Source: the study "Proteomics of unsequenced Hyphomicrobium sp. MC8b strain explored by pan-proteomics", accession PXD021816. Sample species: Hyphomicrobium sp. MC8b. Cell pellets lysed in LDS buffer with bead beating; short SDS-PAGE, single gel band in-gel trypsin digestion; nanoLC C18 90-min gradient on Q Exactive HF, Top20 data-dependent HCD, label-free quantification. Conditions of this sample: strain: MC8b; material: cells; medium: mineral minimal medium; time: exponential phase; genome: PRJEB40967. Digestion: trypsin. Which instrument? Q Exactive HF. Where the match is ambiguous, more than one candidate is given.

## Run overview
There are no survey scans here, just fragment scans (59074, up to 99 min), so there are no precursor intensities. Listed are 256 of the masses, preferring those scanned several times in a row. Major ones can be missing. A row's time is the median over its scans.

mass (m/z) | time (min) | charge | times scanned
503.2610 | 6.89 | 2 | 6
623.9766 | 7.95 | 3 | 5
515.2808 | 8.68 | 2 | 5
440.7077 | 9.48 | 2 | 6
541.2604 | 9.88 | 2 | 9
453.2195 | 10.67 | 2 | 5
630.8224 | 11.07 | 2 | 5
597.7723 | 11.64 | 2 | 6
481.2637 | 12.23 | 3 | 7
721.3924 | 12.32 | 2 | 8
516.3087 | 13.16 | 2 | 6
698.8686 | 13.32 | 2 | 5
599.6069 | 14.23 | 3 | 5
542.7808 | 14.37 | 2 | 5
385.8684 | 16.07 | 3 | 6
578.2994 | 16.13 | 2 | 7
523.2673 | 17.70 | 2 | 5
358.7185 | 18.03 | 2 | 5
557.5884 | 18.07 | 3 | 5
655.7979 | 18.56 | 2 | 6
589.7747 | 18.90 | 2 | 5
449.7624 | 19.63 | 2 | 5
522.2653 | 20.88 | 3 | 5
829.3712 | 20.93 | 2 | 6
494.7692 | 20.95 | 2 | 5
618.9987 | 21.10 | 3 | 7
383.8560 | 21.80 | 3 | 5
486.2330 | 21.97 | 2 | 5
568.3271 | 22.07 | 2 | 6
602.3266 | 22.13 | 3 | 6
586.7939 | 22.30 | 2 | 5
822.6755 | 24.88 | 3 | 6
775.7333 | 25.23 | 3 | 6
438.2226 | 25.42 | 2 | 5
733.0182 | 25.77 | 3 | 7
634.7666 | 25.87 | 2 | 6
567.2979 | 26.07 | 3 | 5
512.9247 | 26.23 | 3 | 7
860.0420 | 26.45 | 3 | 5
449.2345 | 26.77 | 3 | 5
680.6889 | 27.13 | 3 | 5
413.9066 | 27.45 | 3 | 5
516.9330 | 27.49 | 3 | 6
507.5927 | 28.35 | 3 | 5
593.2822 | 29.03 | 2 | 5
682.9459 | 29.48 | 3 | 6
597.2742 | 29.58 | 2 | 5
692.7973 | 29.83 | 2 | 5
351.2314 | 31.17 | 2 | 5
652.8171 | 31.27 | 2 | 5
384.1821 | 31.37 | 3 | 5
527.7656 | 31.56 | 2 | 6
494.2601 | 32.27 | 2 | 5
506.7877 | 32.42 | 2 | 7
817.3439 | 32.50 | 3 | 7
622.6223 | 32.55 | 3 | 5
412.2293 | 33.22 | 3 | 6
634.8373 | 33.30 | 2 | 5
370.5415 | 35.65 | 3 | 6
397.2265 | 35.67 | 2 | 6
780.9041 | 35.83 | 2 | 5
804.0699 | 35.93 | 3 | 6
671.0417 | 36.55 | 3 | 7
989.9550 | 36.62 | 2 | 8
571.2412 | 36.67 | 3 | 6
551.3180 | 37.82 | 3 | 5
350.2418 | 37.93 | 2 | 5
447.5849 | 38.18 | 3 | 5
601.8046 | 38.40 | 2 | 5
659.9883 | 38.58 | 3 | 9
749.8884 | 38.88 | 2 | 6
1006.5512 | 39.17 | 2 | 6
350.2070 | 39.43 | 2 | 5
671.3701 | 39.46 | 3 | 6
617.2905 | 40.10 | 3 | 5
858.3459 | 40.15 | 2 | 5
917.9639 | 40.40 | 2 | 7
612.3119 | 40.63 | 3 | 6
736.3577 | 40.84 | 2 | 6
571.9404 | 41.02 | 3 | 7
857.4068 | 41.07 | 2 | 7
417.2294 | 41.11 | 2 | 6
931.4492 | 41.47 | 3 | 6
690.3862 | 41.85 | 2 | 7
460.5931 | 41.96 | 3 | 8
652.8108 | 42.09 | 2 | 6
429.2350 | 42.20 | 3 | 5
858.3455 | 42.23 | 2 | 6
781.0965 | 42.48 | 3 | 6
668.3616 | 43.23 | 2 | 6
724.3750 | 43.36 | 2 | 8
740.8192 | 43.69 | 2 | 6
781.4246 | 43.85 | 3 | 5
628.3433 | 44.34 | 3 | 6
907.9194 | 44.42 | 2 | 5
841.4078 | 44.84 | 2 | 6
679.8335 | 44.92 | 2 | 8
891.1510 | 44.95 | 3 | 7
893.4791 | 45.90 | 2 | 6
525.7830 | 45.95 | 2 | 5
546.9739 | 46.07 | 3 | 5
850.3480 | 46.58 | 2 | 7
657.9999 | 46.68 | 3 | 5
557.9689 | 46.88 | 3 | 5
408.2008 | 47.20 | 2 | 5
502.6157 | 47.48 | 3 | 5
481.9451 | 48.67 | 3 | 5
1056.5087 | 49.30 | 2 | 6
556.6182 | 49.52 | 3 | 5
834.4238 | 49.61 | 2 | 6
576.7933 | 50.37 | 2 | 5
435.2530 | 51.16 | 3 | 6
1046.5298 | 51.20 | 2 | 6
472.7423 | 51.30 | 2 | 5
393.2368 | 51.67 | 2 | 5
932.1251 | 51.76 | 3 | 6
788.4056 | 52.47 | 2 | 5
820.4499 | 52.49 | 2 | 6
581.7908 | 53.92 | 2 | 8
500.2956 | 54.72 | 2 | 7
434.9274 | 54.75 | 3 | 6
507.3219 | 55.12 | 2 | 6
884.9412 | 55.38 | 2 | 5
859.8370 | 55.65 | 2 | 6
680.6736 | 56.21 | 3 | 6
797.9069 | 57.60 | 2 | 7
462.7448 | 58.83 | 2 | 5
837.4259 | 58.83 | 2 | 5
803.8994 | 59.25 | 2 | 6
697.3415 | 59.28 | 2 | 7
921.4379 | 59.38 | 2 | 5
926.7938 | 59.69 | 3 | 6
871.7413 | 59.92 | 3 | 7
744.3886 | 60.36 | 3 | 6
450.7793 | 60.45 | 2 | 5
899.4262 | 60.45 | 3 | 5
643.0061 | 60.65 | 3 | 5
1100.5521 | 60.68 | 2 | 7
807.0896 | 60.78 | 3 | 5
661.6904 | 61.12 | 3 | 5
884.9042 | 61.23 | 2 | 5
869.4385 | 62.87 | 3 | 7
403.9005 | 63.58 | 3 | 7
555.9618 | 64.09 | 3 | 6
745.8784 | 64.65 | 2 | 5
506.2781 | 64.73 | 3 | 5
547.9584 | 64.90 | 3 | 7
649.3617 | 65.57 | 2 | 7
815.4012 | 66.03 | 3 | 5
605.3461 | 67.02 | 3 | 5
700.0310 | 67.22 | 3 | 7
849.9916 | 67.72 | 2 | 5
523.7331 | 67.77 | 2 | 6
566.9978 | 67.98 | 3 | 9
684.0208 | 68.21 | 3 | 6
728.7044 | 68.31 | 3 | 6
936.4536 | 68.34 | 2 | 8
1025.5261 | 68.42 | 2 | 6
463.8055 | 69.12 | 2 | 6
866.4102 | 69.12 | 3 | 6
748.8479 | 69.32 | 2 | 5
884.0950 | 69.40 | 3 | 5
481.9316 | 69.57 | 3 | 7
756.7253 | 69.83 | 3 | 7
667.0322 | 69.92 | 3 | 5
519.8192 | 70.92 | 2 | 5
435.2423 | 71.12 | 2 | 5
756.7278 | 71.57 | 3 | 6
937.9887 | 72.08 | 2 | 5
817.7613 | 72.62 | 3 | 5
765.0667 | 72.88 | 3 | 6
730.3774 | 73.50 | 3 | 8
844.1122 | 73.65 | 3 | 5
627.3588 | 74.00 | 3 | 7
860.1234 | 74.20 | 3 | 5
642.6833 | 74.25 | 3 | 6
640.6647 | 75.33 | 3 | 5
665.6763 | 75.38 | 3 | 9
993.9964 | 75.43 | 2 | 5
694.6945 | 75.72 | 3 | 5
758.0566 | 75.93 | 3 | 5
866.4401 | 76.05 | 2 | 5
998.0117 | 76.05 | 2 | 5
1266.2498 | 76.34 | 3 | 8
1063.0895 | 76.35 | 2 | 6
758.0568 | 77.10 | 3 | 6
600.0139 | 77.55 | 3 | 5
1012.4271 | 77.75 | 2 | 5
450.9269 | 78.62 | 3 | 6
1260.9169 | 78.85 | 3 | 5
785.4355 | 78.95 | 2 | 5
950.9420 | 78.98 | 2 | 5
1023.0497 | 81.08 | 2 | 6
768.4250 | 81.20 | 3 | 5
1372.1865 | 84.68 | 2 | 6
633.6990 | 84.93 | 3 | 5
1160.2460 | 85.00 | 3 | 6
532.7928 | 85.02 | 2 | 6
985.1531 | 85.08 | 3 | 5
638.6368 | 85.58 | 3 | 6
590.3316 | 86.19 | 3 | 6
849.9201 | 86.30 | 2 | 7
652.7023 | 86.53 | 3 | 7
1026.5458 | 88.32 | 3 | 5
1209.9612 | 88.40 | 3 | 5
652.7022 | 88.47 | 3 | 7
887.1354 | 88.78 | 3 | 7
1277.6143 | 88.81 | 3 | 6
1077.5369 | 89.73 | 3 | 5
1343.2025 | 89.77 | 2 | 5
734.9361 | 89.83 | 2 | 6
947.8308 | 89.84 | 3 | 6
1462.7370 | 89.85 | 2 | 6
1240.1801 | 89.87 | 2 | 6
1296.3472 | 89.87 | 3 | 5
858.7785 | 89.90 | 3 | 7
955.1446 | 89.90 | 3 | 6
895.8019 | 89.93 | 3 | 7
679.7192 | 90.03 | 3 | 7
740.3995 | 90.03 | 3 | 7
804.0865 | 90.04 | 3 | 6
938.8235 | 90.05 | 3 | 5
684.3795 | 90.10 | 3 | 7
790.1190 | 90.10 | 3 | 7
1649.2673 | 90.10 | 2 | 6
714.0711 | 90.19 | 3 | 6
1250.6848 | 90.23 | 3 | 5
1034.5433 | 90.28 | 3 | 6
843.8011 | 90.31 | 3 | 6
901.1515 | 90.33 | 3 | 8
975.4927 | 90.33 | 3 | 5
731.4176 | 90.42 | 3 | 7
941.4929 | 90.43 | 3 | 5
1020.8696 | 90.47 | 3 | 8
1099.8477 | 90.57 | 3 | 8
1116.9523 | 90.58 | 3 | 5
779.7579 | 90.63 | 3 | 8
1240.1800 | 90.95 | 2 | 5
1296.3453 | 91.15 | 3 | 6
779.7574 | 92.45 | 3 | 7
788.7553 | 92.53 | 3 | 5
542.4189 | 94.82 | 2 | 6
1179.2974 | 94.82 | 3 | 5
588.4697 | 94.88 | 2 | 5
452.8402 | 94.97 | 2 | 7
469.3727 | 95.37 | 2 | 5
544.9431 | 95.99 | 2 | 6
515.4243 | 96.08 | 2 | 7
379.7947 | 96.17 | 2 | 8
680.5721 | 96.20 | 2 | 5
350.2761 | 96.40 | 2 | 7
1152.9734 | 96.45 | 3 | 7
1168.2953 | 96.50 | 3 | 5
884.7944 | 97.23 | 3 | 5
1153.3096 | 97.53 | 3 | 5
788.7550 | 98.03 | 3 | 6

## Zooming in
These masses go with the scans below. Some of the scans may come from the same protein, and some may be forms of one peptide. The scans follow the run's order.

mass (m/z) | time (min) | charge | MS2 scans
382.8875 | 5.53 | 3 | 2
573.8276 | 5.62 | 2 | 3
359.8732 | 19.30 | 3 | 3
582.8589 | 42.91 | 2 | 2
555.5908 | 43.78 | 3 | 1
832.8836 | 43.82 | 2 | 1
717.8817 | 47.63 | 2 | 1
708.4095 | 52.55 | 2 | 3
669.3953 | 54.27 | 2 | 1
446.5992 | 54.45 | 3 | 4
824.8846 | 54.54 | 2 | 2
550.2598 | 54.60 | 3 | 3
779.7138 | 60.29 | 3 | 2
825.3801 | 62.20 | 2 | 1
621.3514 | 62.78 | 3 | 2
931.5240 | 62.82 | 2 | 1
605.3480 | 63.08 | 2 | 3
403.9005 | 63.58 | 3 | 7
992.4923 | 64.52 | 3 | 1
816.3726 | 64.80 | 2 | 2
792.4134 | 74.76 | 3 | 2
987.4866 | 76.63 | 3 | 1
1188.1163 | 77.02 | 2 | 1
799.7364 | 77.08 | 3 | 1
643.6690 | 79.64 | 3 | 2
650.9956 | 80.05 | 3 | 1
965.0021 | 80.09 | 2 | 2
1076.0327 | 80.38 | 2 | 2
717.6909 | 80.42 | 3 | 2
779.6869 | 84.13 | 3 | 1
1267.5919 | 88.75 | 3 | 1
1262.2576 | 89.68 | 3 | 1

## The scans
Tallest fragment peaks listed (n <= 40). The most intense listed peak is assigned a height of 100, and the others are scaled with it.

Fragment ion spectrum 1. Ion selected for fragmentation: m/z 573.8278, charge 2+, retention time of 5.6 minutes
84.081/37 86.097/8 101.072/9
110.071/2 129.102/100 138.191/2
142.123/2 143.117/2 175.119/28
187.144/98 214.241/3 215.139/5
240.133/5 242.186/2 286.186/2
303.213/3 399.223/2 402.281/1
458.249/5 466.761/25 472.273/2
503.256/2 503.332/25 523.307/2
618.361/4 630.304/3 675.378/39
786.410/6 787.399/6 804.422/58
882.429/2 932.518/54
Candidates: {"TIKEGDTVKR": "very high, 99%"}
Protein: ATP synthase subunit alpha (atpA, N0BI75, Hyphomicrobium denitrificans)
Peak labels:
  84.081 imm(K-17)
  86.097 imm(L/I)
  175.119 y1
  187.144 a2
  215.139 b2
  242.186 int. IK
  286.186 y2-17
  303.213 y2
  402.281 y3
  458.249 y8-17^2+
  466.761 y8^2+
  472.273 b4
  503.332 y4
  523.307 y9^2+
  618.361 y5
  675.378 y6
  786.410 y7-18
  787.399 y7-17
  804.422 y7
  932.518 y8

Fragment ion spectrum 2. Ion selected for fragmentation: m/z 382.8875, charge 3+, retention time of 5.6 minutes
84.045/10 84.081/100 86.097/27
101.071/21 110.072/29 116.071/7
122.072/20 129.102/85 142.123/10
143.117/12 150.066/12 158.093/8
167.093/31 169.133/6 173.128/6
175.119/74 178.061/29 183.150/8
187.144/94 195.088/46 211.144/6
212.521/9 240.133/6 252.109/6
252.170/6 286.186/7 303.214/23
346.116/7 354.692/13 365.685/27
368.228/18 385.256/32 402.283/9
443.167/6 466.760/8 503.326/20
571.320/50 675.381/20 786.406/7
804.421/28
The same neutral mass as scan 1, in a different charge state and at about the same time. Shared peaks include that scan's y1, y2, y3, y4, y6, y7 and y8^2+.
Candidates: {"TIKEGDTVKR": "very high, 99%"}
Protein: ATP synthase subunit alpha (atpA, N0BI75, Hyphomicrobium denitrificans)
Peak labels:
  84.045 imm(E-18)
  84.081 imm(K-17)
  86.097 imm(L/I)
  158.093 y1-17
  175.119 y1
  187.144 a2
  252.170 y4^2+
  286.186 y2-17
  303.214 y2
  385.256 y3-17
  402.283 y3
  466.760 y8^2+
  503.326 y4
  675.381 y6
  786.406 y7-18
  804.421 y7

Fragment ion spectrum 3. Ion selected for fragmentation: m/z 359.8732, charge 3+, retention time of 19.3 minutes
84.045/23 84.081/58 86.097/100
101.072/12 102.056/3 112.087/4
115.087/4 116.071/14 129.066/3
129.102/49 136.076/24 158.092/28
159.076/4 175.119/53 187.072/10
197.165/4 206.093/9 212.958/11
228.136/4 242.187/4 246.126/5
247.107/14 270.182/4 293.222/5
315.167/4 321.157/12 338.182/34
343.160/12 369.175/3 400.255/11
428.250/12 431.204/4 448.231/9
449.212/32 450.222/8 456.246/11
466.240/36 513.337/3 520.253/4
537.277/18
Candidates: {"IKGELAQYR": "very high, 98%"}
Protein: ATP synthase subunit alpha (atpA, N0BI75, Hyphomicrobium denitrificans)
Peak labels:
  84.045 imm(E-18)
  84.081 imm(K-17)
  86.097 imm(L/I)
  101.072 imm(Q)
  102.056 imm(E)
  112.087 imm(R-17)
  136.076 imm(Y)
  158.092 y1-17
  159.076 int. GE-28
  175.119 y1
  187.072 int. GE
  242.187 b2
  315.167 int. KGE
  321.157 y2-17
  338.182 y2
  400.255 a4
  428.250 b4
  448.231 y3-18
  449.212 y3-17
  466.240 y3
  520.253 y4-17
  537.277 y4

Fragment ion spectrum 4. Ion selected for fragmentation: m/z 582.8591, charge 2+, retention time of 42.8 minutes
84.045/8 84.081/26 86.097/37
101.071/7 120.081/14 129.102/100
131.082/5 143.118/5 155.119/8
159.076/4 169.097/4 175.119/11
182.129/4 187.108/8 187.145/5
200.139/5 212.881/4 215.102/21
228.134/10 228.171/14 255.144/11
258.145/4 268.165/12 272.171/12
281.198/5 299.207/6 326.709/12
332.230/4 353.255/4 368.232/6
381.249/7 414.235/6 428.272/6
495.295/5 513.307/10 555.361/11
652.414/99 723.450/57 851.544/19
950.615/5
Candidates: {"VDVKAPGILPR": "very high, 99%"}
Protein: ATP synthase subunit alpha (atpA, N0BI75, Hyphomicrobium denitrificans)
Peak labels:
  84.081 imm(K-17)
  86.097 imm(L/I)
  169.097 int. AP
  175.119 y1
  187.108 a2
  200.139 int. KA
  215.102 b2
  228.171 int. VK
  255.144 y2-17
  268.165 int. PGI
  272.171 y2
  299.207 int. VKA
  326.709 y6^2+
  368.232 y3-17
  381.249 int. PGIL
  414.235 int. DVKA
  495.295 b5-18
  513.307 b5
  555.361 y5
  652.414 y6
  723.450 y7
  851.544 y8
  950.615 y9

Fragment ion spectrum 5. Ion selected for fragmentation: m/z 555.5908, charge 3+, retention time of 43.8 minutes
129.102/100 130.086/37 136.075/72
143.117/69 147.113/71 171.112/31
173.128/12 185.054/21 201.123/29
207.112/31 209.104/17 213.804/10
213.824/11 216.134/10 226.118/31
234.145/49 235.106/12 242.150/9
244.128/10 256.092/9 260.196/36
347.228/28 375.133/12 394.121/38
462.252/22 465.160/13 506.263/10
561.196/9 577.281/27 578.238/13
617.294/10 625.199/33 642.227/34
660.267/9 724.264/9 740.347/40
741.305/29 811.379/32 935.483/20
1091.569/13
Candidates: {"DNGM[Oxidation]HAVIAYDDLSK": "very high, 99%"}
Protein: ATP synthase subunit alpha (atpA, N0BI75, Hyphomicrobium denitrificans)
Peak labels:
  129.102 y1-18
  130.086 y1-17
  136.075 imm(Y)
  143.117 int. AV-28
  147.113 y1
  171.112 int. AV
  173.128 int. LS-28
  201.123 int. LS
  207.112 int. AY-28
  209.104 int. HA
  216.134 y2-18
  234.145 y2
  235.106 int. AY
  347.228 y3
  394.121 int. YDD
  462.252 y4
  465.160 int. AYDD
  577.281 y5
  625.199 b6-17
  642.227 b6
  724.264 b7-17
  740.347 y6
  741.305 b7
  811.379 y7

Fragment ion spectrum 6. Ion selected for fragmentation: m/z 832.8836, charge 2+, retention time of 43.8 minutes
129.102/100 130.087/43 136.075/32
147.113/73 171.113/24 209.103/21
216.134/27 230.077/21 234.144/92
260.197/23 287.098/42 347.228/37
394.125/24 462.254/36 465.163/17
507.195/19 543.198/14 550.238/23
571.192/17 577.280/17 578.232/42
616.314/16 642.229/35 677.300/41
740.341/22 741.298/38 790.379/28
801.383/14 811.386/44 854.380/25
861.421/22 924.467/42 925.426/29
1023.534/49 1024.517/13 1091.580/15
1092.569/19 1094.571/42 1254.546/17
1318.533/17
The same neutral mass as scan 5, in a different charge state and at about the same time. Shared peaks include that scan's b7, y1, y2, y3, y4, y5, y6 and y7.
Candidates: {"DNGM[Oxidation]HAVIAYDDLSK": "very high, 99%"}
Protein: ATP synthase subunit alpha (atpA, N0BI75, Hyphomicrobium denitrificans)
Peak labels:
  129.102 y1-18
  130.087 y1-17
  136.075 imm(Y)
  147.113 y1
  171.113 int. AV
  209.103 int. HA
  216.134 y2-18
  230.077 b2
  234.144 y2
  287.098 b3
  347.228 y3
  394.125 int. YDD
  462.254 y4
  465.163 int. AYDD
  507.195 b5-64
  543.198 a5
  571.192 b5
  577.280 y5
  578.232 b6-64
  616.314 y11^2+
  642.229 b6
  677.300 b7-64
  740.341 y6
  741.298 b7
  790.379 b8-64
  811.386 y7
  854.380 b8
  861.421 b9-64
  924.467 y8
  925.426 b9
  1023.534 y9
  1094.571 y10
  1318.533 b12

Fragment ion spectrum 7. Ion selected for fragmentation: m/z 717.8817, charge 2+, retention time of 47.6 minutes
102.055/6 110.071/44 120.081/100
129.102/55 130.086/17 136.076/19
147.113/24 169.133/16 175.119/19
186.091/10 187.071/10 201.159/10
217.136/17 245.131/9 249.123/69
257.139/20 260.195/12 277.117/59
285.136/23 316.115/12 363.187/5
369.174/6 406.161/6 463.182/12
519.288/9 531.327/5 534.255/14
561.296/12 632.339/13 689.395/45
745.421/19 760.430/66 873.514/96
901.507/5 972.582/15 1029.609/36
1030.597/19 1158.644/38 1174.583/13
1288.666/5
Candidates: {"FEQ[Deamidated]GVLAGLRSEK": "very high, 99%"}
Protein: a variant or close relative of ATP synthase subunit alpha (atpA, N0BI75, Hyphomicrobium denitrificans)
Peak labels:
  102.055 imm(E)
  120.081 imm(F)
  129.102 y1-18
  130.086 y1-17
  147.113 y1
  187.071 int. Q[Deamidated]G
  249.123 a2
  277.117 b2
  316.115 int. EQ[Deamidated]G
  363.187 y3
  406.161 b3
  463.182 b4
  519.288 y4
  689.395 y6
  760.430 y7
  873.514 y8
  972.582 y9
  1029.609 y10
  1158.644 y11

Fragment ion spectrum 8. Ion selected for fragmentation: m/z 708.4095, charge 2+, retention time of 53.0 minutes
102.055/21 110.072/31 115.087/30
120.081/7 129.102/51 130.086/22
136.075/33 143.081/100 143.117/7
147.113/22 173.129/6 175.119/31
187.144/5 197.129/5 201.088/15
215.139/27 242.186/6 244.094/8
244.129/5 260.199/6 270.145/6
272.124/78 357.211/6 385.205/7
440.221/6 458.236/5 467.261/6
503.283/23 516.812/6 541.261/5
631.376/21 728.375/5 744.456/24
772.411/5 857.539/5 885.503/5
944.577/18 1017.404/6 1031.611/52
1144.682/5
Candidates: {"AAEISSILKDQIK": "very high, 99%"}
Protein: ATP synthase subunit alpha (atpA, N0BI75, Hyphomicrobium denitrificans)
Peak labels:
  102.055 imm(E)
  115.087 a2
  129.102 y1-18
  130.086 y1-17
  143.081 b2
  147.113 y1
  201.088 int. AE
  242.186 y2-18
  244.094 int. DQ
  244.129 a3
  260.199 y2
  272.124 b3
  357.211 a4
  385.205 b4
  503.283 y4
  541.261 b6-18
  631.376 y5
  744.456 y6
  857.539 y7
  944.577 y8
  1031.611 y9
  1144.682 y10

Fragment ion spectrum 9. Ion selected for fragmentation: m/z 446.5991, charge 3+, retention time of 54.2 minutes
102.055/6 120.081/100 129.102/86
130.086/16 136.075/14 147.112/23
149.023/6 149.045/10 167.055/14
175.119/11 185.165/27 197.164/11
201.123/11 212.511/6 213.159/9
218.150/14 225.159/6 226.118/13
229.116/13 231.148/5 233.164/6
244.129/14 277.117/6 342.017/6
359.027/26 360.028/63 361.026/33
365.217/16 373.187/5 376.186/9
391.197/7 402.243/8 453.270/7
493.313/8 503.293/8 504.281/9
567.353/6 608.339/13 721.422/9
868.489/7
Candidates: {"KLVEFLDKFAK": "very high, 99%"}
Protein: a variant or close relative of ATP synthase subunit alpha (atpA, N0BI75, Hyphomicrobium denitrificans)
Peak labels:
  102.055 imm(E)
  120.081 imm(F)
  129.102 y1-18
  130.086 y1-17
  147.112 y1
  201.123 y2-17
  218.150 y2
  225.159 b2-17
  365.217 y3
  376.186 int. VEF
  391.197 int. DKF
  453.270 b4-17
  493.313 y4
  504.281 int. FLDK
  608.339 y5
  721.422 y6
  868.489 y7

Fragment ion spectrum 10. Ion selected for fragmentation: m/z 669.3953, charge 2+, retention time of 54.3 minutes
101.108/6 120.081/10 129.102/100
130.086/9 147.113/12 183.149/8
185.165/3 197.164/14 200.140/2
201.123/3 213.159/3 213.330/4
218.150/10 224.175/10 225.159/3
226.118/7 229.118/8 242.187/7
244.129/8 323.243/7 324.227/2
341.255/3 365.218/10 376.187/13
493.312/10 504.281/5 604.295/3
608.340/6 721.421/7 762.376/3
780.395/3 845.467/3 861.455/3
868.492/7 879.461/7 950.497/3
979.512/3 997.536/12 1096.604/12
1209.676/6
The same neutral mass as scan 9, in a different charge state and at about the same time. Recurring here: that scan's y1, y2, y3, y4, y5, y6 and y7.
Candidates: {"KLVEFLDKFAK": "very high, 99%"}
Protein: a variant or close relative of ATP synthase subunit alpha (atpA, N0BI75, Hyphomicrobium denitrificans)
Peak labels:
  101.108 a1
  120.081 imm(F)
  129.102 y1-18
  130.086 y1-17
  147.113 y1
  185.165 int. LV-28
  200.140 y2-18
  201.123 y2-17
  213.159 int. LV
  218.150 y2
  224.175 b2-18
  225.159 b2-17
  229.118 int. VE
  242.187 b2
  244.129 int. DK
  323.243 b3-18
  324.227 b3-17
  341.255 b3
  365.218 y3
  376.187 int. VEF
  493.312 y4
  504.281 int. FLDK
  608.340 y5
  721.421 y6
  868.492 y7
  997.536 y8
  1096.604 y9

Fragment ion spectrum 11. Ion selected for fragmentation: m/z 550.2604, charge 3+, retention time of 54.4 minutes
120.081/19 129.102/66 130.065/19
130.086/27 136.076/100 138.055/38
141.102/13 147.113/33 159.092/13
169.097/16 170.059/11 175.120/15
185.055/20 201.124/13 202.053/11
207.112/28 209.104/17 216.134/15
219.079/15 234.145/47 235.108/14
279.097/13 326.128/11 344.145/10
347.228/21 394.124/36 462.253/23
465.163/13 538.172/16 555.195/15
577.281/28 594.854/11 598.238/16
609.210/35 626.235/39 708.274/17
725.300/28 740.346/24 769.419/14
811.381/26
Compared with scan 5, this peptide measures about 15.99 Da lighter. The peaks in common include that scan's y1, y2, y3, y4, y5, y6 and y7. Shifted by that mass: scan 5's b6 to 626.235, b7 to 725.300.
Candidates: {"DNGMHAVIAYDDLSK": "very high, 99%"}
Protein: ATP synthase subunit alpha (atpA, N0BI75, Hyphomicrobium denitrificans)
Peak labels:
  129.102 y1-18
  130.086 y1-17
  136.076 imm(Y)
  147.113 y1
  201.124 int. LS
  207.112 int. AY-28
  209.104 int. HA
  216.134 y2-18
  234.145 y2
  235.108 int. AY
  279.097 int. YD
  326.128 int. GMH
  344.145 int. DDL
  347.228 y3
  394.124 int. YDD
  462.253 y4
  465.163 int. AYDD
  538.172 b5-17
  555.195 b5
  577.281 y5
  598.238 a6
  609.210 b6-17
  626.235 b6
  708.274 b7-17
  725.300 b7
  740.346 y6
  811.381 y7

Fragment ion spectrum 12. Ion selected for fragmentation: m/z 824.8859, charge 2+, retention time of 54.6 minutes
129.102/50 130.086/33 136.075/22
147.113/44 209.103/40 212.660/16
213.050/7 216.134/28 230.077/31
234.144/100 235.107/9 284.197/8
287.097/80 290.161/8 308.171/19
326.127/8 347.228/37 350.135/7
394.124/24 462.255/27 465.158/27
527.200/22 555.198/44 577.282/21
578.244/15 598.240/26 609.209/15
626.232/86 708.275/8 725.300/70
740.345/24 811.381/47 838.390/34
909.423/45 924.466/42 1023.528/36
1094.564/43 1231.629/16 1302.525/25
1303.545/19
The same neutral mass as scan 11, at another charge and at about the same time. Shared peaks include that scan's b7, y1, y2, y3, y4, y5, y6 and y7.
Candidates: {"DNGMHAVIAYDDLSK": "very high, 99%"}
Protein: ATP synthase subunit alpha (atpA, N0BI75, Hyphomicrobium denitrificans)
Peak labels:
  129.102 y1-18
  130.086 y1-17
  136.075 imm(Y)
  147.113 y1
  209.103 int. HA
  213.050 b2-17
  216.134 y2-18
  230.077 b2
  234.144 y2
  235.107 int. AY
  284.197 int. AVI
  287.097 b3
  308.171 int. HAV
  326.127 int. GMH
  347.228 y3
  350.135 int. AYD
  394.124 int. YDD
  462.255 y4
  465.158 int. AYDD
  527.200 a5
  555.198 b5
  577.282 y5
  598.240 a6
  609.209 b6-17
  626.232 b6
  708.275 b7-17
  725.300 b7
  740.345 y6
  811.381 y7
  838.390 b8
  909.423 b9
  924.466 y8
  1023.528 y9
  1094.564 y10
  1231.629 y11
  1302.525 b12

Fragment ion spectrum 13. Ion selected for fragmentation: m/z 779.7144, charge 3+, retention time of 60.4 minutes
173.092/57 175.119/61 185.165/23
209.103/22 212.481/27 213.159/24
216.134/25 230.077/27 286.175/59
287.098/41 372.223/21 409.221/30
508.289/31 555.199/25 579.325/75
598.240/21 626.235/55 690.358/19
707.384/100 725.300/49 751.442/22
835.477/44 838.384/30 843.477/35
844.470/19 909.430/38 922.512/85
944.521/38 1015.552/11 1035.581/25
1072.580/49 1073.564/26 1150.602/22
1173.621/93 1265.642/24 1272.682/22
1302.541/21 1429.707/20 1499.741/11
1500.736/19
Compared with scan 11, this peptide measures about 688.36 Da heavier. Shared peaks include scan 11's b5, b6 and b7. Shifted by that mass: that scan's y1 to 835.477 (y7 here), y2 to 922.512 (y8 here), y3 to 1035.581 (y9 here), y5 to 1265.642 (y11 here), y7 to 1499.741 (y13 here).
Candidates: {"DNGMHAVIAYDDLSKQAVAYR": "very high, 99%"}
Protein: ATP synthase subunit alpha (atpA, N0BI75, Hyphomicrobium denitrificans)
Peak labels:
  175.119 y1
  185.165 int. VI-28
  209.103 int. HA
  213.159 int. VI
  216.134 int. SK
  230.077 b2
  287.098 b3
  409.221 y3
  508.289 y4
  555.199 b5
  579.325 y5
  598.240 a6
  626.235 b6
  690.358 y6-17
  707.384 y6
  725.300 b7
  835.477 y7
  838.384 b8
  909.430 b9
  922.512 y8
  1035.581 y9
  1265.642 y11
  1302.541 b12
  1499.741 y13
  1500.736 y13 13C
Probable second peptide in the scan: TALVTGATGGLGAEIAR, charge 2, m/z 779.44; its peaks: b2 173.092, b3 286.175, y10 944.521, y11 1015.552, y12 1072.580, y13 1173.621

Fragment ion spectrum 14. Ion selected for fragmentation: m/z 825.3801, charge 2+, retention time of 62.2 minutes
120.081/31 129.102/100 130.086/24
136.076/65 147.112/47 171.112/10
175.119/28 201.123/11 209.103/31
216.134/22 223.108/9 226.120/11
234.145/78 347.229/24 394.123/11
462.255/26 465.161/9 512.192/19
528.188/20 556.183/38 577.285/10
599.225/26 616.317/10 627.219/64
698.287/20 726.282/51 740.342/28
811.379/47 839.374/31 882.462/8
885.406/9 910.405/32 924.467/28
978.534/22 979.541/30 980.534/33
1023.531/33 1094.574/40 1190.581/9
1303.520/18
Compared with scan 11, the neutral mass is about 0.99 Da heavier. Recurring here: that scan's y1, y2, y3, y4, y5, y6 and y7. Moved by the same mass: scan 11's b5 to 556.183, b6 to 627.219, b7 to 726.282.
Candidates: {"DN[Deamidated]GMHAVIAYDDLSK": "high, 95%"}
Protein: ATP synthase subunit alpha (atpA, N0BI75, Hyphomicrobium denitrificans)
Peak labels:
  129.102 y1-18
  130.086 y1-17
  136.076 imm(Y)
  147.112 y1
  171.112 int. AV
  201.123 int. LS
  209.103 int. HA
  216.134 y2-18
  234.145 y2
  347.229 y3
  394.123 int. YDD
  462.255 y4
  465.161 int. AYDD
  528.188 a5
  556.183 b5
  577.285 y5
  599.225 a6
  616.317 y11^2+
  627.219 b6
  698.287 a7
  726.282 b7
  740.342 y6
  811.379 y7
  839.374 b8
  910.405 b9
  924.467 y8
  1023.531 y9
  1094.574 y10
  1303.520 b12

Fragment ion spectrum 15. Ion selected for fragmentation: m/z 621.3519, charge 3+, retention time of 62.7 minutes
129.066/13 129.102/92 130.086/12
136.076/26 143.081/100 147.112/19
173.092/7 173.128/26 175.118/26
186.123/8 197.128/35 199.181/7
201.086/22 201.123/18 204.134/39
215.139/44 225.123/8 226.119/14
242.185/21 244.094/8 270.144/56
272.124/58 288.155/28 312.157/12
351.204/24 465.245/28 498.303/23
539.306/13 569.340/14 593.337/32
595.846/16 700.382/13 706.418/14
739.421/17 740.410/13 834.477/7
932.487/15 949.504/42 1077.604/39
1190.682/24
Compared with scan 8, the neutral mass is about 446.23 Da heavier. The peaks in common include that scan's b2, b3 and y1. Moved by the same mass: that scan's y2 to 706.418 (y6 here), y4 to 949.504 (y8 here), y5 to 1077.604 (y9 here), y6 to 1190.682 (y10 here).
Candidates: {"AAEISSILKDQIKNFGK": "very high, 99%"}
Protein: ATP synthase subunit alpha (atpA, N0BI75, Hyphomicrobium denitrificans)
Peak labels:
  129.102 y1-18
  130.086 y1-17
  143.081 b2
  147.112 y1
  173.092 int. AE-28
  173.128 int. IS-28
  186.123 y2-18
  201.086 int. AE
  201.123 int. IS
  204.134 y2
  242.185 int. LK
  244.094 int. DQ
  270.144 int. ISS-18
  272.124 b3
  288.155 int. ISS
  351.204 y3
  465.245 y4
  539.306 y9^2+
  593.337 y5
  595.846 y10^2+
  706.418 y6
  739.421 y13^2+
  834.477 y7
  932.487 y8-17
  949.504 y8
  1077.604 y9
  1190.682 y10

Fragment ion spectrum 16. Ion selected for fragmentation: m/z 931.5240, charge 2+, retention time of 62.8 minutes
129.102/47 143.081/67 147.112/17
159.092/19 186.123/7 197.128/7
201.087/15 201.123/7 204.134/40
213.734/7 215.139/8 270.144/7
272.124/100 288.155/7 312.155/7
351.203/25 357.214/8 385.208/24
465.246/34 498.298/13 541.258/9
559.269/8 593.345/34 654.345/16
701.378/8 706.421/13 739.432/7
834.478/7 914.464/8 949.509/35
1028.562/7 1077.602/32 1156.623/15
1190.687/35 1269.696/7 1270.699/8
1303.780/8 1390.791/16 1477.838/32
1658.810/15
The same neutral mass as scan 15, in a different charge state and at about the same time. Recurring here: that scan's y3, y4, y5, y6, y7, y8, y9 and y10.
Candidates: {"AAEISSILKDQIKNFGK": "very high, 99%"}
Protein: ATP synthase subunit alpha (atpA, N0BI75, Hyphomicrobium denitrificans)
Peak labels:
  129.102 y1-18
  143.081 b2
  147.112 y1
  186.123 y2-18
  201.087 int. AE
  201.123 int. IS
  204.134 y2
  270.144 int. ISS-18
  272.124 b3
  288.155 int. ISS
  351.203 y3
  357.214 a4
  385.208 b4
  465.246 y4
  541.258 b6-18
  559.269 b6
  593.345 y5
  654.345 b7-18
  706.421 y6
  834.478 y7
  949.509 y8
  1028.562 b10
  1077.602 y9
  1156.623 b11
  1190.687 y10
  1269.696 b12
  1270.699 b12 13C
  1303.780 y11
  1390.791 y12
  1477.838 y13

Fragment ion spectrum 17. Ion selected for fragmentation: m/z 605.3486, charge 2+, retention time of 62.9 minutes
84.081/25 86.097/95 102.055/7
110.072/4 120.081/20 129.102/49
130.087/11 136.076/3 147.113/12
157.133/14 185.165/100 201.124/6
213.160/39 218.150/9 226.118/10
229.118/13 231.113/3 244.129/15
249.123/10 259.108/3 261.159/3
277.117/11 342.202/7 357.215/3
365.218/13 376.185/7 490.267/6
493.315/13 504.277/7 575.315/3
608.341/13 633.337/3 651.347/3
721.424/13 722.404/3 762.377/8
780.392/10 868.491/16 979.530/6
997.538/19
Relative to scan 9, the neutral mass is about 128.09 Da lighter. The peaks in common include scan 9's y1, y2, y3, y4, y5, y6 and y7.
Candidates: {"LVEFLDKFAK": "very high, 99%"}
Protein: a variant or close relative of ATP synthase subunit alpha (atpA, N0BI75, Hyphomicrobium denitrificans)
Peak labels:
  84.081 imm(K-17)
  86.097 imm(L/I)
  102.055 imm(E)
  120.081 imm(F)
  129.102 y1-18
  130.087 y1-17
  147.113 y1
  185.165 a2
  201.124 y2-17
  213.160 b2
  218.150 y2
  229.118 int. VE
  244.129 int. DK
  249.123 int. EF-28
  259.108 int. EF-18
  261.159 int. FL
  277.117 int. EF
  342.202 b3
  357.215 int. LDK
  365.218 y3
  376.185 int. VEF
  490.267 y8-18^2+
  493.315 y4
  608.341 y5
  721.424 y6
  868.491 y7
  979.530 y8-18
  997.538 y8

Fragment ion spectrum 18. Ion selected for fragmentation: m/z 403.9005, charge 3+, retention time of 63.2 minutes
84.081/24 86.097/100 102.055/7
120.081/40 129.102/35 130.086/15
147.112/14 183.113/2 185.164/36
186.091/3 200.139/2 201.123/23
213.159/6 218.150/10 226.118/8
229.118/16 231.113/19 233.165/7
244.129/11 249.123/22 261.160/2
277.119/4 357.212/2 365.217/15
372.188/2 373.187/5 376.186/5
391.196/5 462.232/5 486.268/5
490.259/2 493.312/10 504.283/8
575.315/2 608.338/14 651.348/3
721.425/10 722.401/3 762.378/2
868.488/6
The same neutral mass as scan 17, in a different charge state and at about the same time. Shared peaks include that scan's b2, y1, y2, y3, y4, y5, y6 and y7.
Candidates: {"LVEFLDKFAK": "very high, 99%"}
Protein: a variant or close relative of ATP synthase subunit alpha (atpA, N0BI75, Hyphomicrobium denitrificans)
Peak labels:
  84.081 imm(K-17)
  86.097 imm(L/I)
  102.055 imm(E)
  120.081 imm(F)
  129.102 y1-18
  130.086 y1-17
  147.112 y1
  183.113 y3^2+
  185.164 a2
  200.139 y2-18
  201.123 y2-17
  213.159 b2
  218.150 y2
  229.118 int. VE
  233.165 int. FL-28
  244.129 int. DK
  249.123 int. EF-28
  261.160 int. FL
  277.119 int. EF
  357.212 int. LDK
  365.217 y3
  376.186 int. VEF
  391.196 int. DKF
  462.232 int. DKFA
  493.312 y4
  504.283 int. FLDK
  608.338 y5
  721.425 y6
  868.488 y7

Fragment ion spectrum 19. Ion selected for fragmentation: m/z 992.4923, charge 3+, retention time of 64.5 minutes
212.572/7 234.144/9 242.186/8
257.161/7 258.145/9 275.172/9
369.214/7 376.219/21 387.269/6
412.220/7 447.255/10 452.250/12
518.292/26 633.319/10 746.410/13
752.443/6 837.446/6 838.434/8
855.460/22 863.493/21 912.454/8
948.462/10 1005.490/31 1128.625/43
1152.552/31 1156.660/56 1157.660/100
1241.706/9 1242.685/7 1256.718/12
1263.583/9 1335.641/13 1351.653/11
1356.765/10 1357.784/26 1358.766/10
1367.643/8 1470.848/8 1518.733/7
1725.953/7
Candidates: {"IKGELAQYREM[Oxidation]AAFAQFGSDLDAATQK": "high, 90%"}
Protein: ATP synthase subunit alpha (atpA, N0BI75, Hyphomicrobium denitrificans)
Peak labels:
  242.186 b2
  257.161 y2-18
  258.145 y2-17
  275.172 y2
  376.219 y3
  447.255 y4
  452.250 b8^2+
  518.292 y5
  633.319 y6
  746.410 y7
  912.454 b16^2+
  948.462 y9
  1005.490 y10
  1152.552 y11
  1263.583 y12-17
  1335.641 y25-64^2+
  1351.653 y13
  1367.643 y25^2+

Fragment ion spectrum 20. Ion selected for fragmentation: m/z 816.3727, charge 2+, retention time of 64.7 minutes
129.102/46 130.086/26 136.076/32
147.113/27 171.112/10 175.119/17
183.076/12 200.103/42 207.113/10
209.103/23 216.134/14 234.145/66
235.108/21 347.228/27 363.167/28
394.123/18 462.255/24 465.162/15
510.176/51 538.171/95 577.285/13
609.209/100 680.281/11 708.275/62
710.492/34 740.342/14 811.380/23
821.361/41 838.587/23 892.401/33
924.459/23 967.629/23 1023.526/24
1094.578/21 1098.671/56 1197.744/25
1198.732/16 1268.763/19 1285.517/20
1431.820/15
Compared with scan 12, the neutral mass is about 17.03 Da lighter. Shared peaks include that scan's y3, y4, y5, y6, y7, y8, y9 and y10. Moved by the same mass: scan 12's b5 to 538.171, b6 to 609.209, b7 to 708.275, b8 to 821.361, b9 to 892.401.
Candidates: {"DN[Ammonia-loss]GMHAVIAYDDLSK": "moderate, 65%"}
Protein: ATP synthase subunit alpha (atpA, N0BI75, Hyphomicrobium denitrificans), if the peptide is right
Peak labels:
  129.102 y1-18
  130.086 y1-17
  136.076 imm(Y)
  147.113 y1
  171.112 int. AV
  207.113 int. AY-28
  209.103 int. HA
  216.134 y2-18
  234.145 y2
  235.108 int. AY
  347.228 y3
  394.123 int. YDD
  462.255 y4
  465.162 int. AYDD
  510.176 a5
  538.171 b5
  577.285 y5
  609.209 b6
  680.281 a7
  708.275 b7
  740.342 y6
  811.380 y7
  821.361 b8
  892.401 b9
  924.459 y8
  1023.526 y9
  1094.578 y10
  1285.517 b12

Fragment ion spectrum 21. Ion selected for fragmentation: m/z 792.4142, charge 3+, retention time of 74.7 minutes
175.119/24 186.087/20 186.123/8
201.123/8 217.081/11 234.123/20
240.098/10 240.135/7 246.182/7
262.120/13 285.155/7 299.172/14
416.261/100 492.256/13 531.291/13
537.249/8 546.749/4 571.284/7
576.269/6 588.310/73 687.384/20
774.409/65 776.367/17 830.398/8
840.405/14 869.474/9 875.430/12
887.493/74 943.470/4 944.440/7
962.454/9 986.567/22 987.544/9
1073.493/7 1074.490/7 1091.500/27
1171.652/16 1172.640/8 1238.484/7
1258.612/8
Candidates: {"NFGKEAEVSEIGQVLSVGDGIAR": "very high, 99%"}
Protein: ATP synthase subunit alpha (atpA, N0BI75, Hyphomicrobium denitrificans)
Peak labels:
  175.119 y1
  186.087 int. GQ
  186.123 int. GK
  201.123 int. LS
  217.081 int. SE
  234.123 a2
  262.120 b2
  285.155 int. GQV
  299.172 int. IGQ
  416.261 y4
  531.291 y5
  537.249 b10-18^2+
  571.284 y6-17
  576.269 b5
  588.310 y6
  687.384 y7
  774.409 y8
  776.367 b7
  869.474 y9-18
  875.430 b8
  887.493 y9
  944.440 b9-18
  962.454 b9
  986.567 y10
  1073.493 b10-18
  1074.490 b10-17
  1091.500 b10
  1171.652 y12

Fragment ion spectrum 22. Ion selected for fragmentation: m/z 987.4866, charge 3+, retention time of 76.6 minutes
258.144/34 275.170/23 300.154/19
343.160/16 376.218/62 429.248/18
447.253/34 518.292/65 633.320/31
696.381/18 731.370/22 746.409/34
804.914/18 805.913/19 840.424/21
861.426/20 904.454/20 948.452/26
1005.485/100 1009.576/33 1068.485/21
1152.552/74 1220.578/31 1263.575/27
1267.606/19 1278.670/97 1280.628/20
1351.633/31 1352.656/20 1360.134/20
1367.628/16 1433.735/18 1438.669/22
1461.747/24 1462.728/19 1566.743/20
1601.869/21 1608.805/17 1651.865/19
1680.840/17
Candidates: {"IKGELAQYREMAAFAQFGSDLDAATQK as its M+1 isotope": "moderate, 80%", "IKGELAQYREMAAFAQ[Deamidated]FGSDLDAATQK": "very low, 10%"}
Protein: ATP synthase subunit alpha (atpA, N0BI75, Hyphomicrobium denitrificans)
Peak labels, assuming the first:
  258.144 y2-17
  275.170 y2
  300.154 int. GEL
  376.218 y3
  429.248 y4-18
  447.253 y4
  518.292 y5
  633.320 y6
  731.370 b13^2+
  746.409 y7
  804.914 b14^2+
  840.424 b15^2+
  861.426 y8
  904.454 b16^2+
  948.452 y9
  1005.485 y10
  1152.552 y11
  1263.575 y12-17
  1280.628 y12
  1351.633 y13
  1461.747 b13
  1608.805 b14

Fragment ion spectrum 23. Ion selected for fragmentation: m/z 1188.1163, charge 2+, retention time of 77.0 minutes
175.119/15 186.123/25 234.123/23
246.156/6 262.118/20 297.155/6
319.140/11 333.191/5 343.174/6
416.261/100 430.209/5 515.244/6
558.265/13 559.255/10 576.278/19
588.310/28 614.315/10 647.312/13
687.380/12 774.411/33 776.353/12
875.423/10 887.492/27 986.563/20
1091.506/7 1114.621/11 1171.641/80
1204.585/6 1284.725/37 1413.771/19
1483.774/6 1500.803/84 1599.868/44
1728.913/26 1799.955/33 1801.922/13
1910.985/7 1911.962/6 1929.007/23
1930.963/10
Same neutral mass as scan 21, in a different charge state, but 2 min later. The peaks in common include scan 21's y1, y4, y6, y7, y8, y9, y10 and y12.
Candidates: {"NFGKEAEVSEIGQVLSVGDGIAR": "very high, 99%"}
Protein: ATP synthase subunit alpha (atpA, N0BI75, Hyphomicrobium denitrificans)
Peak labels:
  175.119 y1
  186.123 int. GK
  234.123 a2
  246.156 y2
  262.118 b2
  319.140 b3
  333.191 int. FGK
  416.261 y4
  430.209 b4-17
  558.265 b5-18
  559.255 b5-17
  576.278 b5
  588.310 y6
  647.312 b6
  687.380 y7
  774.411 y8
  776.353 b7
  875.423 b8
  887.492 y9
  986.563 y10
  1091.506 b10
  1114.621 y11
  1171.641 y12
  1204.585 b11
  1284.725 y13
  1413.771 y14
  1483.774 y15-17
  1500.803 y15
  1599.868 y16
  1728.913 y17
  1799.955 y18
  1910.985 y19-18
  1911.962 y19-17
  1929.007 y19

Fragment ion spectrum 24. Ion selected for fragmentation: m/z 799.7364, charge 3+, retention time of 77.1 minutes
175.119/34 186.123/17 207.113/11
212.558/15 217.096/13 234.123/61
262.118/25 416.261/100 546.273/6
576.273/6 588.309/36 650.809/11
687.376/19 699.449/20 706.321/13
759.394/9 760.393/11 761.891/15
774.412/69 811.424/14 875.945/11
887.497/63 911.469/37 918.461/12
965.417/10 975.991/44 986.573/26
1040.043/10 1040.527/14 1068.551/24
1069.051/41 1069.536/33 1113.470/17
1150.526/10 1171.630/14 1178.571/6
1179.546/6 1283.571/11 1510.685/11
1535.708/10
Compared with scan 21, this peptide measures about 21.97 Da heavier. The peaks in common include scan 21's y1, y4, y6, y7, y8, y9, y10 and y12. Shifted by that mass: that scan's b10 to 1113.470.
Candidates: {"NFGKEAEVSEIGQVLSVGDGIAR plus a sodium ion in place of a proton (+21.982 Da), site not determined": "high, 90%"}
Protein: ATP synthase subunit alpha (atpA, N0BI75, Hyphomicrobium denitrificans)
Peak labels:
  175.119 y1
  186.123 int. GK
  234.123 a2
  262.118 b2
  416.261 y4
  576.273 b5
  588.309 y6
  687.376 y7
  706.321 b13^2+
  761.891 y15^2+
  774.412 y8
  811.424 y16^2+
  875.945 y17^2+
  887.497 y9
  911.469 y18^2+
  975.991 y19^2+
  986.573 y10
  1040.043 y20^2+
  1068.551 y21^2+
  1069.051 y21^2+ 13C
  1113.470 b10
  1171.630 y12
  1283.571 b12
  1510.685 b14

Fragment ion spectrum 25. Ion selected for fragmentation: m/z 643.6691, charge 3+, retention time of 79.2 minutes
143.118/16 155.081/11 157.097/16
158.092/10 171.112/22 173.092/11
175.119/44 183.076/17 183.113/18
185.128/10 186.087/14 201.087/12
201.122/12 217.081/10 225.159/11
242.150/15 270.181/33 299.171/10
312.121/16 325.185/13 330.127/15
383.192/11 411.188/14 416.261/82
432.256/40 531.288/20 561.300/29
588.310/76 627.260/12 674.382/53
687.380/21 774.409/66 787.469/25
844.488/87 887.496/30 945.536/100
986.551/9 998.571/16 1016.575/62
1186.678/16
Against scan 23, this peptide measures about 446.23 Da lighter. Recurring here: that scan's y1, y4, y6, y7, y8 and y9. Shifted by that mass: scan 23's b7 to 330.127 (b3 here).
Candidates: {"EAEVSEIGQVLSVGDGIAR": "very high, 99%"}
Protein: ATP synthase subunit alpha (atpA, N0BI75, Hyphomicrobium denitrificans)
Peak labels:
  143.118 int. IG-28
  157.097 int. VG
  158.092 y1-17
  171.112 int. IG
  173.092 a2
  175.119 y1
  183.076 b2-18
  183.113 int. LS-18
  185.128 int. IA
  186.087 int. GQ
  201.087 b2
  201.122 int. LS
  217.081 int. SE
  242.150 int. GIA
  299.171 int. IGQ
  312.121 b3-18
  330.127 b3
  411.188 b4-18
  416.261 y4
  531.288 y5
  588.310 y6
  627.260 b6-18
  687.380 y7
  774.409 y8
  887.496 y9

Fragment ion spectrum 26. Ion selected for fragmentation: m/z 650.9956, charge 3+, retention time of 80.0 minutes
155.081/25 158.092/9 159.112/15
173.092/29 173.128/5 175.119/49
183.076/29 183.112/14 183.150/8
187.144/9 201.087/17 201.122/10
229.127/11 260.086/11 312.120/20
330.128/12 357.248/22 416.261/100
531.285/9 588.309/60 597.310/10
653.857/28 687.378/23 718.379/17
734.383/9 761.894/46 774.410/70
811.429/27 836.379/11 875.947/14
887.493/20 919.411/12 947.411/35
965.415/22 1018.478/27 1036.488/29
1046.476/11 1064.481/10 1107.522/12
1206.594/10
Candidates: not identified

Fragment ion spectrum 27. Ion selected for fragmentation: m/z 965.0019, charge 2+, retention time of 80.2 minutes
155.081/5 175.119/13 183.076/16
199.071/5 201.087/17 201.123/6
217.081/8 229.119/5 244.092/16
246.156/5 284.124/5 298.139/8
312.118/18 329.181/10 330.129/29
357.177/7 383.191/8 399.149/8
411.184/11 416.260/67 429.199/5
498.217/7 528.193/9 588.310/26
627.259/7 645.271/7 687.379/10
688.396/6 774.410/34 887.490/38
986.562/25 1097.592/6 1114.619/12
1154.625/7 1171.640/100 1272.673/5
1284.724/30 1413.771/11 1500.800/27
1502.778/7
The same neutral mass as scan 25, at another charge. Shared peaks include that scan's b2, b3, y1, y4, y6, y7, y8 and y9.
Candidates: {"EAEVSEIGQVLSVGDGIAR": "very high, 99%"}
Protein: ATP synthase subunit alpha (atpA, N0BI75, Hyphomicrobium denitrificans)
Peak labels:
  175.119 y1
  183.076 b2-18
  199.071 int. SE-18
  201.087 b2
  201.123 int. LS
  217.081 int. SE
  229.119 int. EV
  246.156 y2
  312.118 b3-18
  330.129 b3
  357.177 int. DGIA
  411.184 b4-18
  416.260 y4
  429.199 b4
  498.217 b5-18
  588.310 y6
  627.259 b6-18
  645.271 b6
  687.379 y7
  774.410 y8
  887.490 y9
  986.562 y10
  1097.592 y11-17
  1114.619 y11
  1154.625 y12-17
  1171.640 y12
  1284.724 y13
  1413.771 y14
  1500.800 y15

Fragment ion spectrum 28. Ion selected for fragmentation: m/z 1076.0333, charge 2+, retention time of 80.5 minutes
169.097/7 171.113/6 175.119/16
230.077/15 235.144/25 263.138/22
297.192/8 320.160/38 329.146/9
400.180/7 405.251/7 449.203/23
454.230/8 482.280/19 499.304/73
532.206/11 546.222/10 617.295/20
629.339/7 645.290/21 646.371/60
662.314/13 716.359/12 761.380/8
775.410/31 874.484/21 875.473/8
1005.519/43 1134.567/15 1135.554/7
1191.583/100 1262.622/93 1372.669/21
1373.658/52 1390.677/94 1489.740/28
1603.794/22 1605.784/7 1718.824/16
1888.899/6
Candidates: {"VYGLDNVQAGEMVEFPGGIR": "very high, 99%"}
Protein: ATP synthase subunit alpha (atpA, N0BI75, Hyphomicrobium denitrificans)
Peak labels:
  171.113 int. GL
  175.119 y1
  230.077 int. DN
  235.144 a2
  263.138 b2
  320.160 b3
  329.146 int. DNV
  400.180 int. GLDN
  449.203 int. YGLD
  482.280 y5-17
  499.304 y5
  629.339 y6-17
  645.290 b6-17
  646.371 y6
  662.314 b6
  761.380 b7
  775.410 y7
  874.484 y8
  1005.519 y9
  1134.567 y10
  1191.583 y11
  1262.622 y12
  1372.669 y13-18
  1373.658 y13-17
  1390.677 y13
  1489.740 y14
  1603.794 y15
  1718.824 y16
  1888.899 y18

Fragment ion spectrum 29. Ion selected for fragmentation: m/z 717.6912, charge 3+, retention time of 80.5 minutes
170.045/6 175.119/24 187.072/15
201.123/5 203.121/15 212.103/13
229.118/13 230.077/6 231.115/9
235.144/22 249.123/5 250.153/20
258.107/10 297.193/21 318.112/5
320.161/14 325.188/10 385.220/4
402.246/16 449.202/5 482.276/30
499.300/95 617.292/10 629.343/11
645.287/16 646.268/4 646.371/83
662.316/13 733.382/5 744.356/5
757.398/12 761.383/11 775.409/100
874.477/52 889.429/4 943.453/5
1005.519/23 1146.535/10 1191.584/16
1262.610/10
The same neutral mass as scan 28, in a different charge state and at about the same time. Recurring here: scan 28's y1, y5, y6, y7, y8, y9, y11 and y12.
Candidates: {"VYGLDNVQAGEMVEFPGGIR": "very high, 99%"}
Protein: ATP synthase subunit alpha (atpA, N0BI75, Hyphomicrobium denitrificans)
Peak labels:
  175.119 y1
  187.072 int. GE
  201.123 int. LD-28
  203.121 int. MV-28
  212.103 int. PGG
  229.118 int. LD
  230.077 int. DN
  231.115 int. MV
  235.144 a2
  250.153 y5^2+
  258.107 int. AGE
  318.112 int. GEM
  320.161 b3
  325.188 int. PGGI
  385.220 y4-17
  402.246 y4
  449.202 int. YGLD
  482.276 y5-17
  499.300 y5
  629.343 y6-17
  645.287 b6-17
  646.371 y6
  662.316 b6
  744.356 b7-17
  757.398 y7-18
  761.383 b7
  775.409 y7
  874.477 y8
  943.453 b9-17
  1005.519 y9
  1146.535 b11
  1191.584 y11
  1262.610 y12

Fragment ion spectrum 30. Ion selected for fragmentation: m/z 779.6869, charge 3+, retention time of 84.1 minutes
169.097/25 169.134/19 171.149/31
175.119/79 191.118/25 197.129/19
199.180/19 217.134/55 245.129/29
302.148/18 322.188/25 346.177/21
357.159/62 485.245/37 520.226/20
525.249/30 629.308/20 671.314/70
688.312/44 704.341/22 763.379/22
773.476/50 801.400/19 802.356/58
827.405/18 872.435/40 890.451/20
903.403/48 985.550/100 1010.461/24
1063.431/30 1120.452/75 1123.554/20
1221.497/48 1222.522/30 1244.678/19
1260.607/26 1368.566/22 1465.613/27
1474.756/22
Candidates: {"PAPMQYLAPFTGC[Carbamidomethyl]TMGEYFR": "very high, 99%"}
Protein: ATP synthase subunit alpha (atpA, N0BI75, Hyphomicrobium denitrificans)
Peak labels:
  169.097 b2
  175.119 y1
  217.134 int. PF-28
  245.129 int. PF
  322.188 y2
  346.177 int. PFT
  357.159 int. PMQ
  485.245 y3
  520.226 int. PMQY
  525.249 b5
  671.314 y5
  688.312 b6
  704.341 int. PMQYLA
  801.400 b7
  802.356 y6
  872.435 b8
  903.403 y7
  1063.431 y8
  1120.452 y9
  1221.497 y10
  1368.566 y11
  1465.613 y12

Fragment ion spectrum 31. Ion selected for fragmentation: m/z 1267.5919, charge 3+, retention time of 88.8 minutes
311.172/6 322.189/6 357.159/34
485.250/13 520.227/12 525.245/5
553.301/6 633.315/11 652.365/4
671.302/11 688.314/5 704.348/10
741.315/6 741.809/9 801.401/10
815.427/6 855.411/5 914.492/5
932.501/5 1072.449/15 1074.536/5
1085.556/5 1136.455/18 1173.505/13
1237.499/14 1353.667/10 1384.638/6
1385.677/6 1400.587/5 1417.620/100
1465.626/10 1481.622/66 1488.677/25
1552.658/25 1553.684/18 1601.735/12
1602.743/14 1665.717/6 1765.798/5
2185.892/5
Candidates: {"GALEYSIVVAATASDPAPMQYLAPFTGC[Carbamidomethyl]TM[Oxidation]GEYFR": "high, 90%"}
Protein: a variant or close relative of ATP synthase subunit alpha (atpA, N0BI75, Hyphomicrobium denitrificans)
Peak labels:
  322.189 y2
  357.159 int. PMQ
  485.250 y3
  520.227 int. PMQY
  688.314 int. PAPMQY
  704.348 int. PMQYLA
  741.315 y12^2+
  815.427 b8-18
  914.492 b9-18
  932.501 b9
  1072.449 y9-64
  1136.455 y9
  1173.505 y10-64
  1237.499 y10
  1417.620 y12-64
  1481.622 y12
  1552.658 y13
  1601.735 y14-64
  1602.743 y14-64 13C
  1665.717 y14

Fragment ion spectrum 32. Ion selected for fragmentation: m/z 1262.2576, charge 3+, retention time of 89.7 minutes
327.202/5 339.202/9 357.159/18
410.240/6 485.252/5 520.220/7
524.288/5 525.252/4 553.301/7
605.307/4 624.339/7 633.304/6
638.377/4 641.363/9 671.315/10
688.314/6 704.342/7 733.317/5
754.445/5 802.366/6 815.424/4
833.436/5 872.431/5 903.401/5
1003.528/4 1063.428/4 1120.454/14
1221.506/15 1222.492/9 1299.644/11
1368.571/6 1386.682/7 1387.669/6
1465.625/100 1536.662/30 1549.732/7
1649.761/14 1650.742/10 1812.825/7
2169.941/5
Compared with scan 31, this peptide measures about 16.00 Da lighter. Shared peaks include scan 31's y3. Shifted by that mass, divided by the ion's charge: that scan's y9 to 1120.454, y10 to 1221.506, y12 to 1465.625, y12^2+ to 733.317, y13 to 1536.662.
Candidates: {"GALEYSIVVAATASDPAPMQYLAPFTGC[Carbamidomethyl]TMGEYFR": "high, 90%"}
Protein: a variant or close relative of ATP synthase subunit alpha (atpA, N0BI75, Hyphomicrobium denitrificans)
Peak labels:
  357.159 int. PMQ
  485.252 y3
  520.220 int. PMQY
  525.252 int. PAPMQ
  633.304 int. PMQYL
  671.315 y5
  688.314 int. PAPMQY
  704.342 int. PMQYLA
  733.317 y12^2+
  802.366 y6
  815.424 b8-18
  833.436 b8
  903.401 y7
  1063.428 y8
  1120.454 y9
  1221.506 y10
  1368.571 y11
  1465.625 y12
  1536.662 y13
  1649.761 y14
  1812.825 y15

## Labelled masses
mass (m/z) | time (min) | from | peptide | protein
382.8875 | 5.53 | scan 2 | TIKEGDTVKR | atpA
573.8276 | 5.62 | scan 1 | TIKEGDTVKR | atpA
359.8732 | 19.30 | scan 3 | IKGELAQYR | atpA
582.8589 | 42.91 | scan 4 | VDVKAPGILPR | atpA
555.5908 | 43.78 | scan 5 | DNGM[Oxidation]HAVIAYDDLSK | atpA
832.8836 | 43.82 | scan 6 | DNGM[Oxidation]HAVIAYDDLSK | atpA
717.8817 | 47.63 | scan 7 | FEQ[Deamidated]GVLAGLRSEK | a variant or close relative of atpA
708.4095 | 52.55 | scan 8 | AAEISSILKDQIK | atpA
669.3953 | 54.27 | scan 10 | KLVEFLDKFAK | a variant or close relative of atpA
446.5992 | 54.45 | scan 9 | KLVEFLDKFAK | a variant or close relative of atpA
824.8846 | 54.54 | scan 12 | DNGMHAVIAYDDLSK | atpA
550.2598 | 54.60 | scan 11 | DNGMHAVIAYDDLSK | atpA
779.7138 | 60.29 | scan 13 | DNGMHAVIAYDDLSKQAVAYR | atpA
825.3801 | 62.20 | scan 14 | DN[Deamidated]GMHAVIAYDDLSK | atpA
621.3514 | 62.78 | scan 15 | AAEISSILKDQIKNFGK | atpA
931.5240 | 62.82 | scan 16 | AAEISSILKDQIKNFGK | atpA
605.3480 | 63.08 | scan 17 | LVEFLDKFAK | a variant or close relative of atpA
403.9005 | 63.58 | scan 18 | LVEFLDKFAK | a variant or close relative of atpA
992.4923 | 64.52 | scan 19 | IKGELAQYREM[Oxidation]AAFAQFGSDLDAATQK | atpA
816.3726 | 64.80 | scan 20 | DN[Ammonia-loss]GMHAVIAYDDLSK (uncertain) | atpA, if the peptide is right
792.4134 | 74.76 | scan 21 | NFGKEAEVSEIGQVLSVGDGIAR | atpA
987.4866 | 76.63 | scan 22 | IKGELAQYREMAAFAQFGSDLDAATQK as its M+1 isotope (uncertain) | atpA
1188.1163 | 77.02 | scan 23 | NFGKEAEVSEIGQVLSVGDGIAR | atpA
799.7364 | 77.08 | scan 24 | NFGKEAEVSEIGQVLSVGDGIAR and a sodium ion in place of a proton (+21.982 Da), position not fixed by the fragments | atpA
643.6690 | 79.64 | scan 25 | EAEVSEIGQVLSVGDGIAR | atpA
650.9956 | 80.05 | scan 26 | unassigned | -
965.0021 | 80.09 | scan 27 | EAEVSEIGQVLSVGDGIAR | atpA
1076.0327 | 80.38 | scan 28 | VYGLDNVQAGEMVEFPGGIR | atpA
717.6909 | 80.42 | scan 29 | VYGLDNVQAGEMVEFPGGIR | atpA
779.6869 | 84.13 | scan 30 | PAPMQYLAPFTGC[Carbamidomethyl]TMGEYFR | atpA
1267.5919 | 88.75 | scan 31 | GALEYSIVVAATASDPAPMQYLAPFTGC[Carbamidomethyl]TM[Oxidation]GEYFR | a variant or close relative of atpA
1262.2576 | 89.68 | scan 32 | GALEYSIVVAATASDPAPMQYLAPFTGC[Carbamidomethyl]TMGEYFR | a variant or close relative of atpA

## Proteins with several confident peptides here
- Scans 1, 2, 3, 4, 5, 6, 7, 8, 9, 10, 11, 12, 13, 14, 15, 16, 17, 18, 19, 21, 22, 23, 24, 25, 27, 28, 29, 30, 31 and 32: 16 peptides of ATP synthase subunit alpha (atpA, N0BI75, Hyphomicrobium denitrificans) or of its close relatives. Scan 20 may belong here too.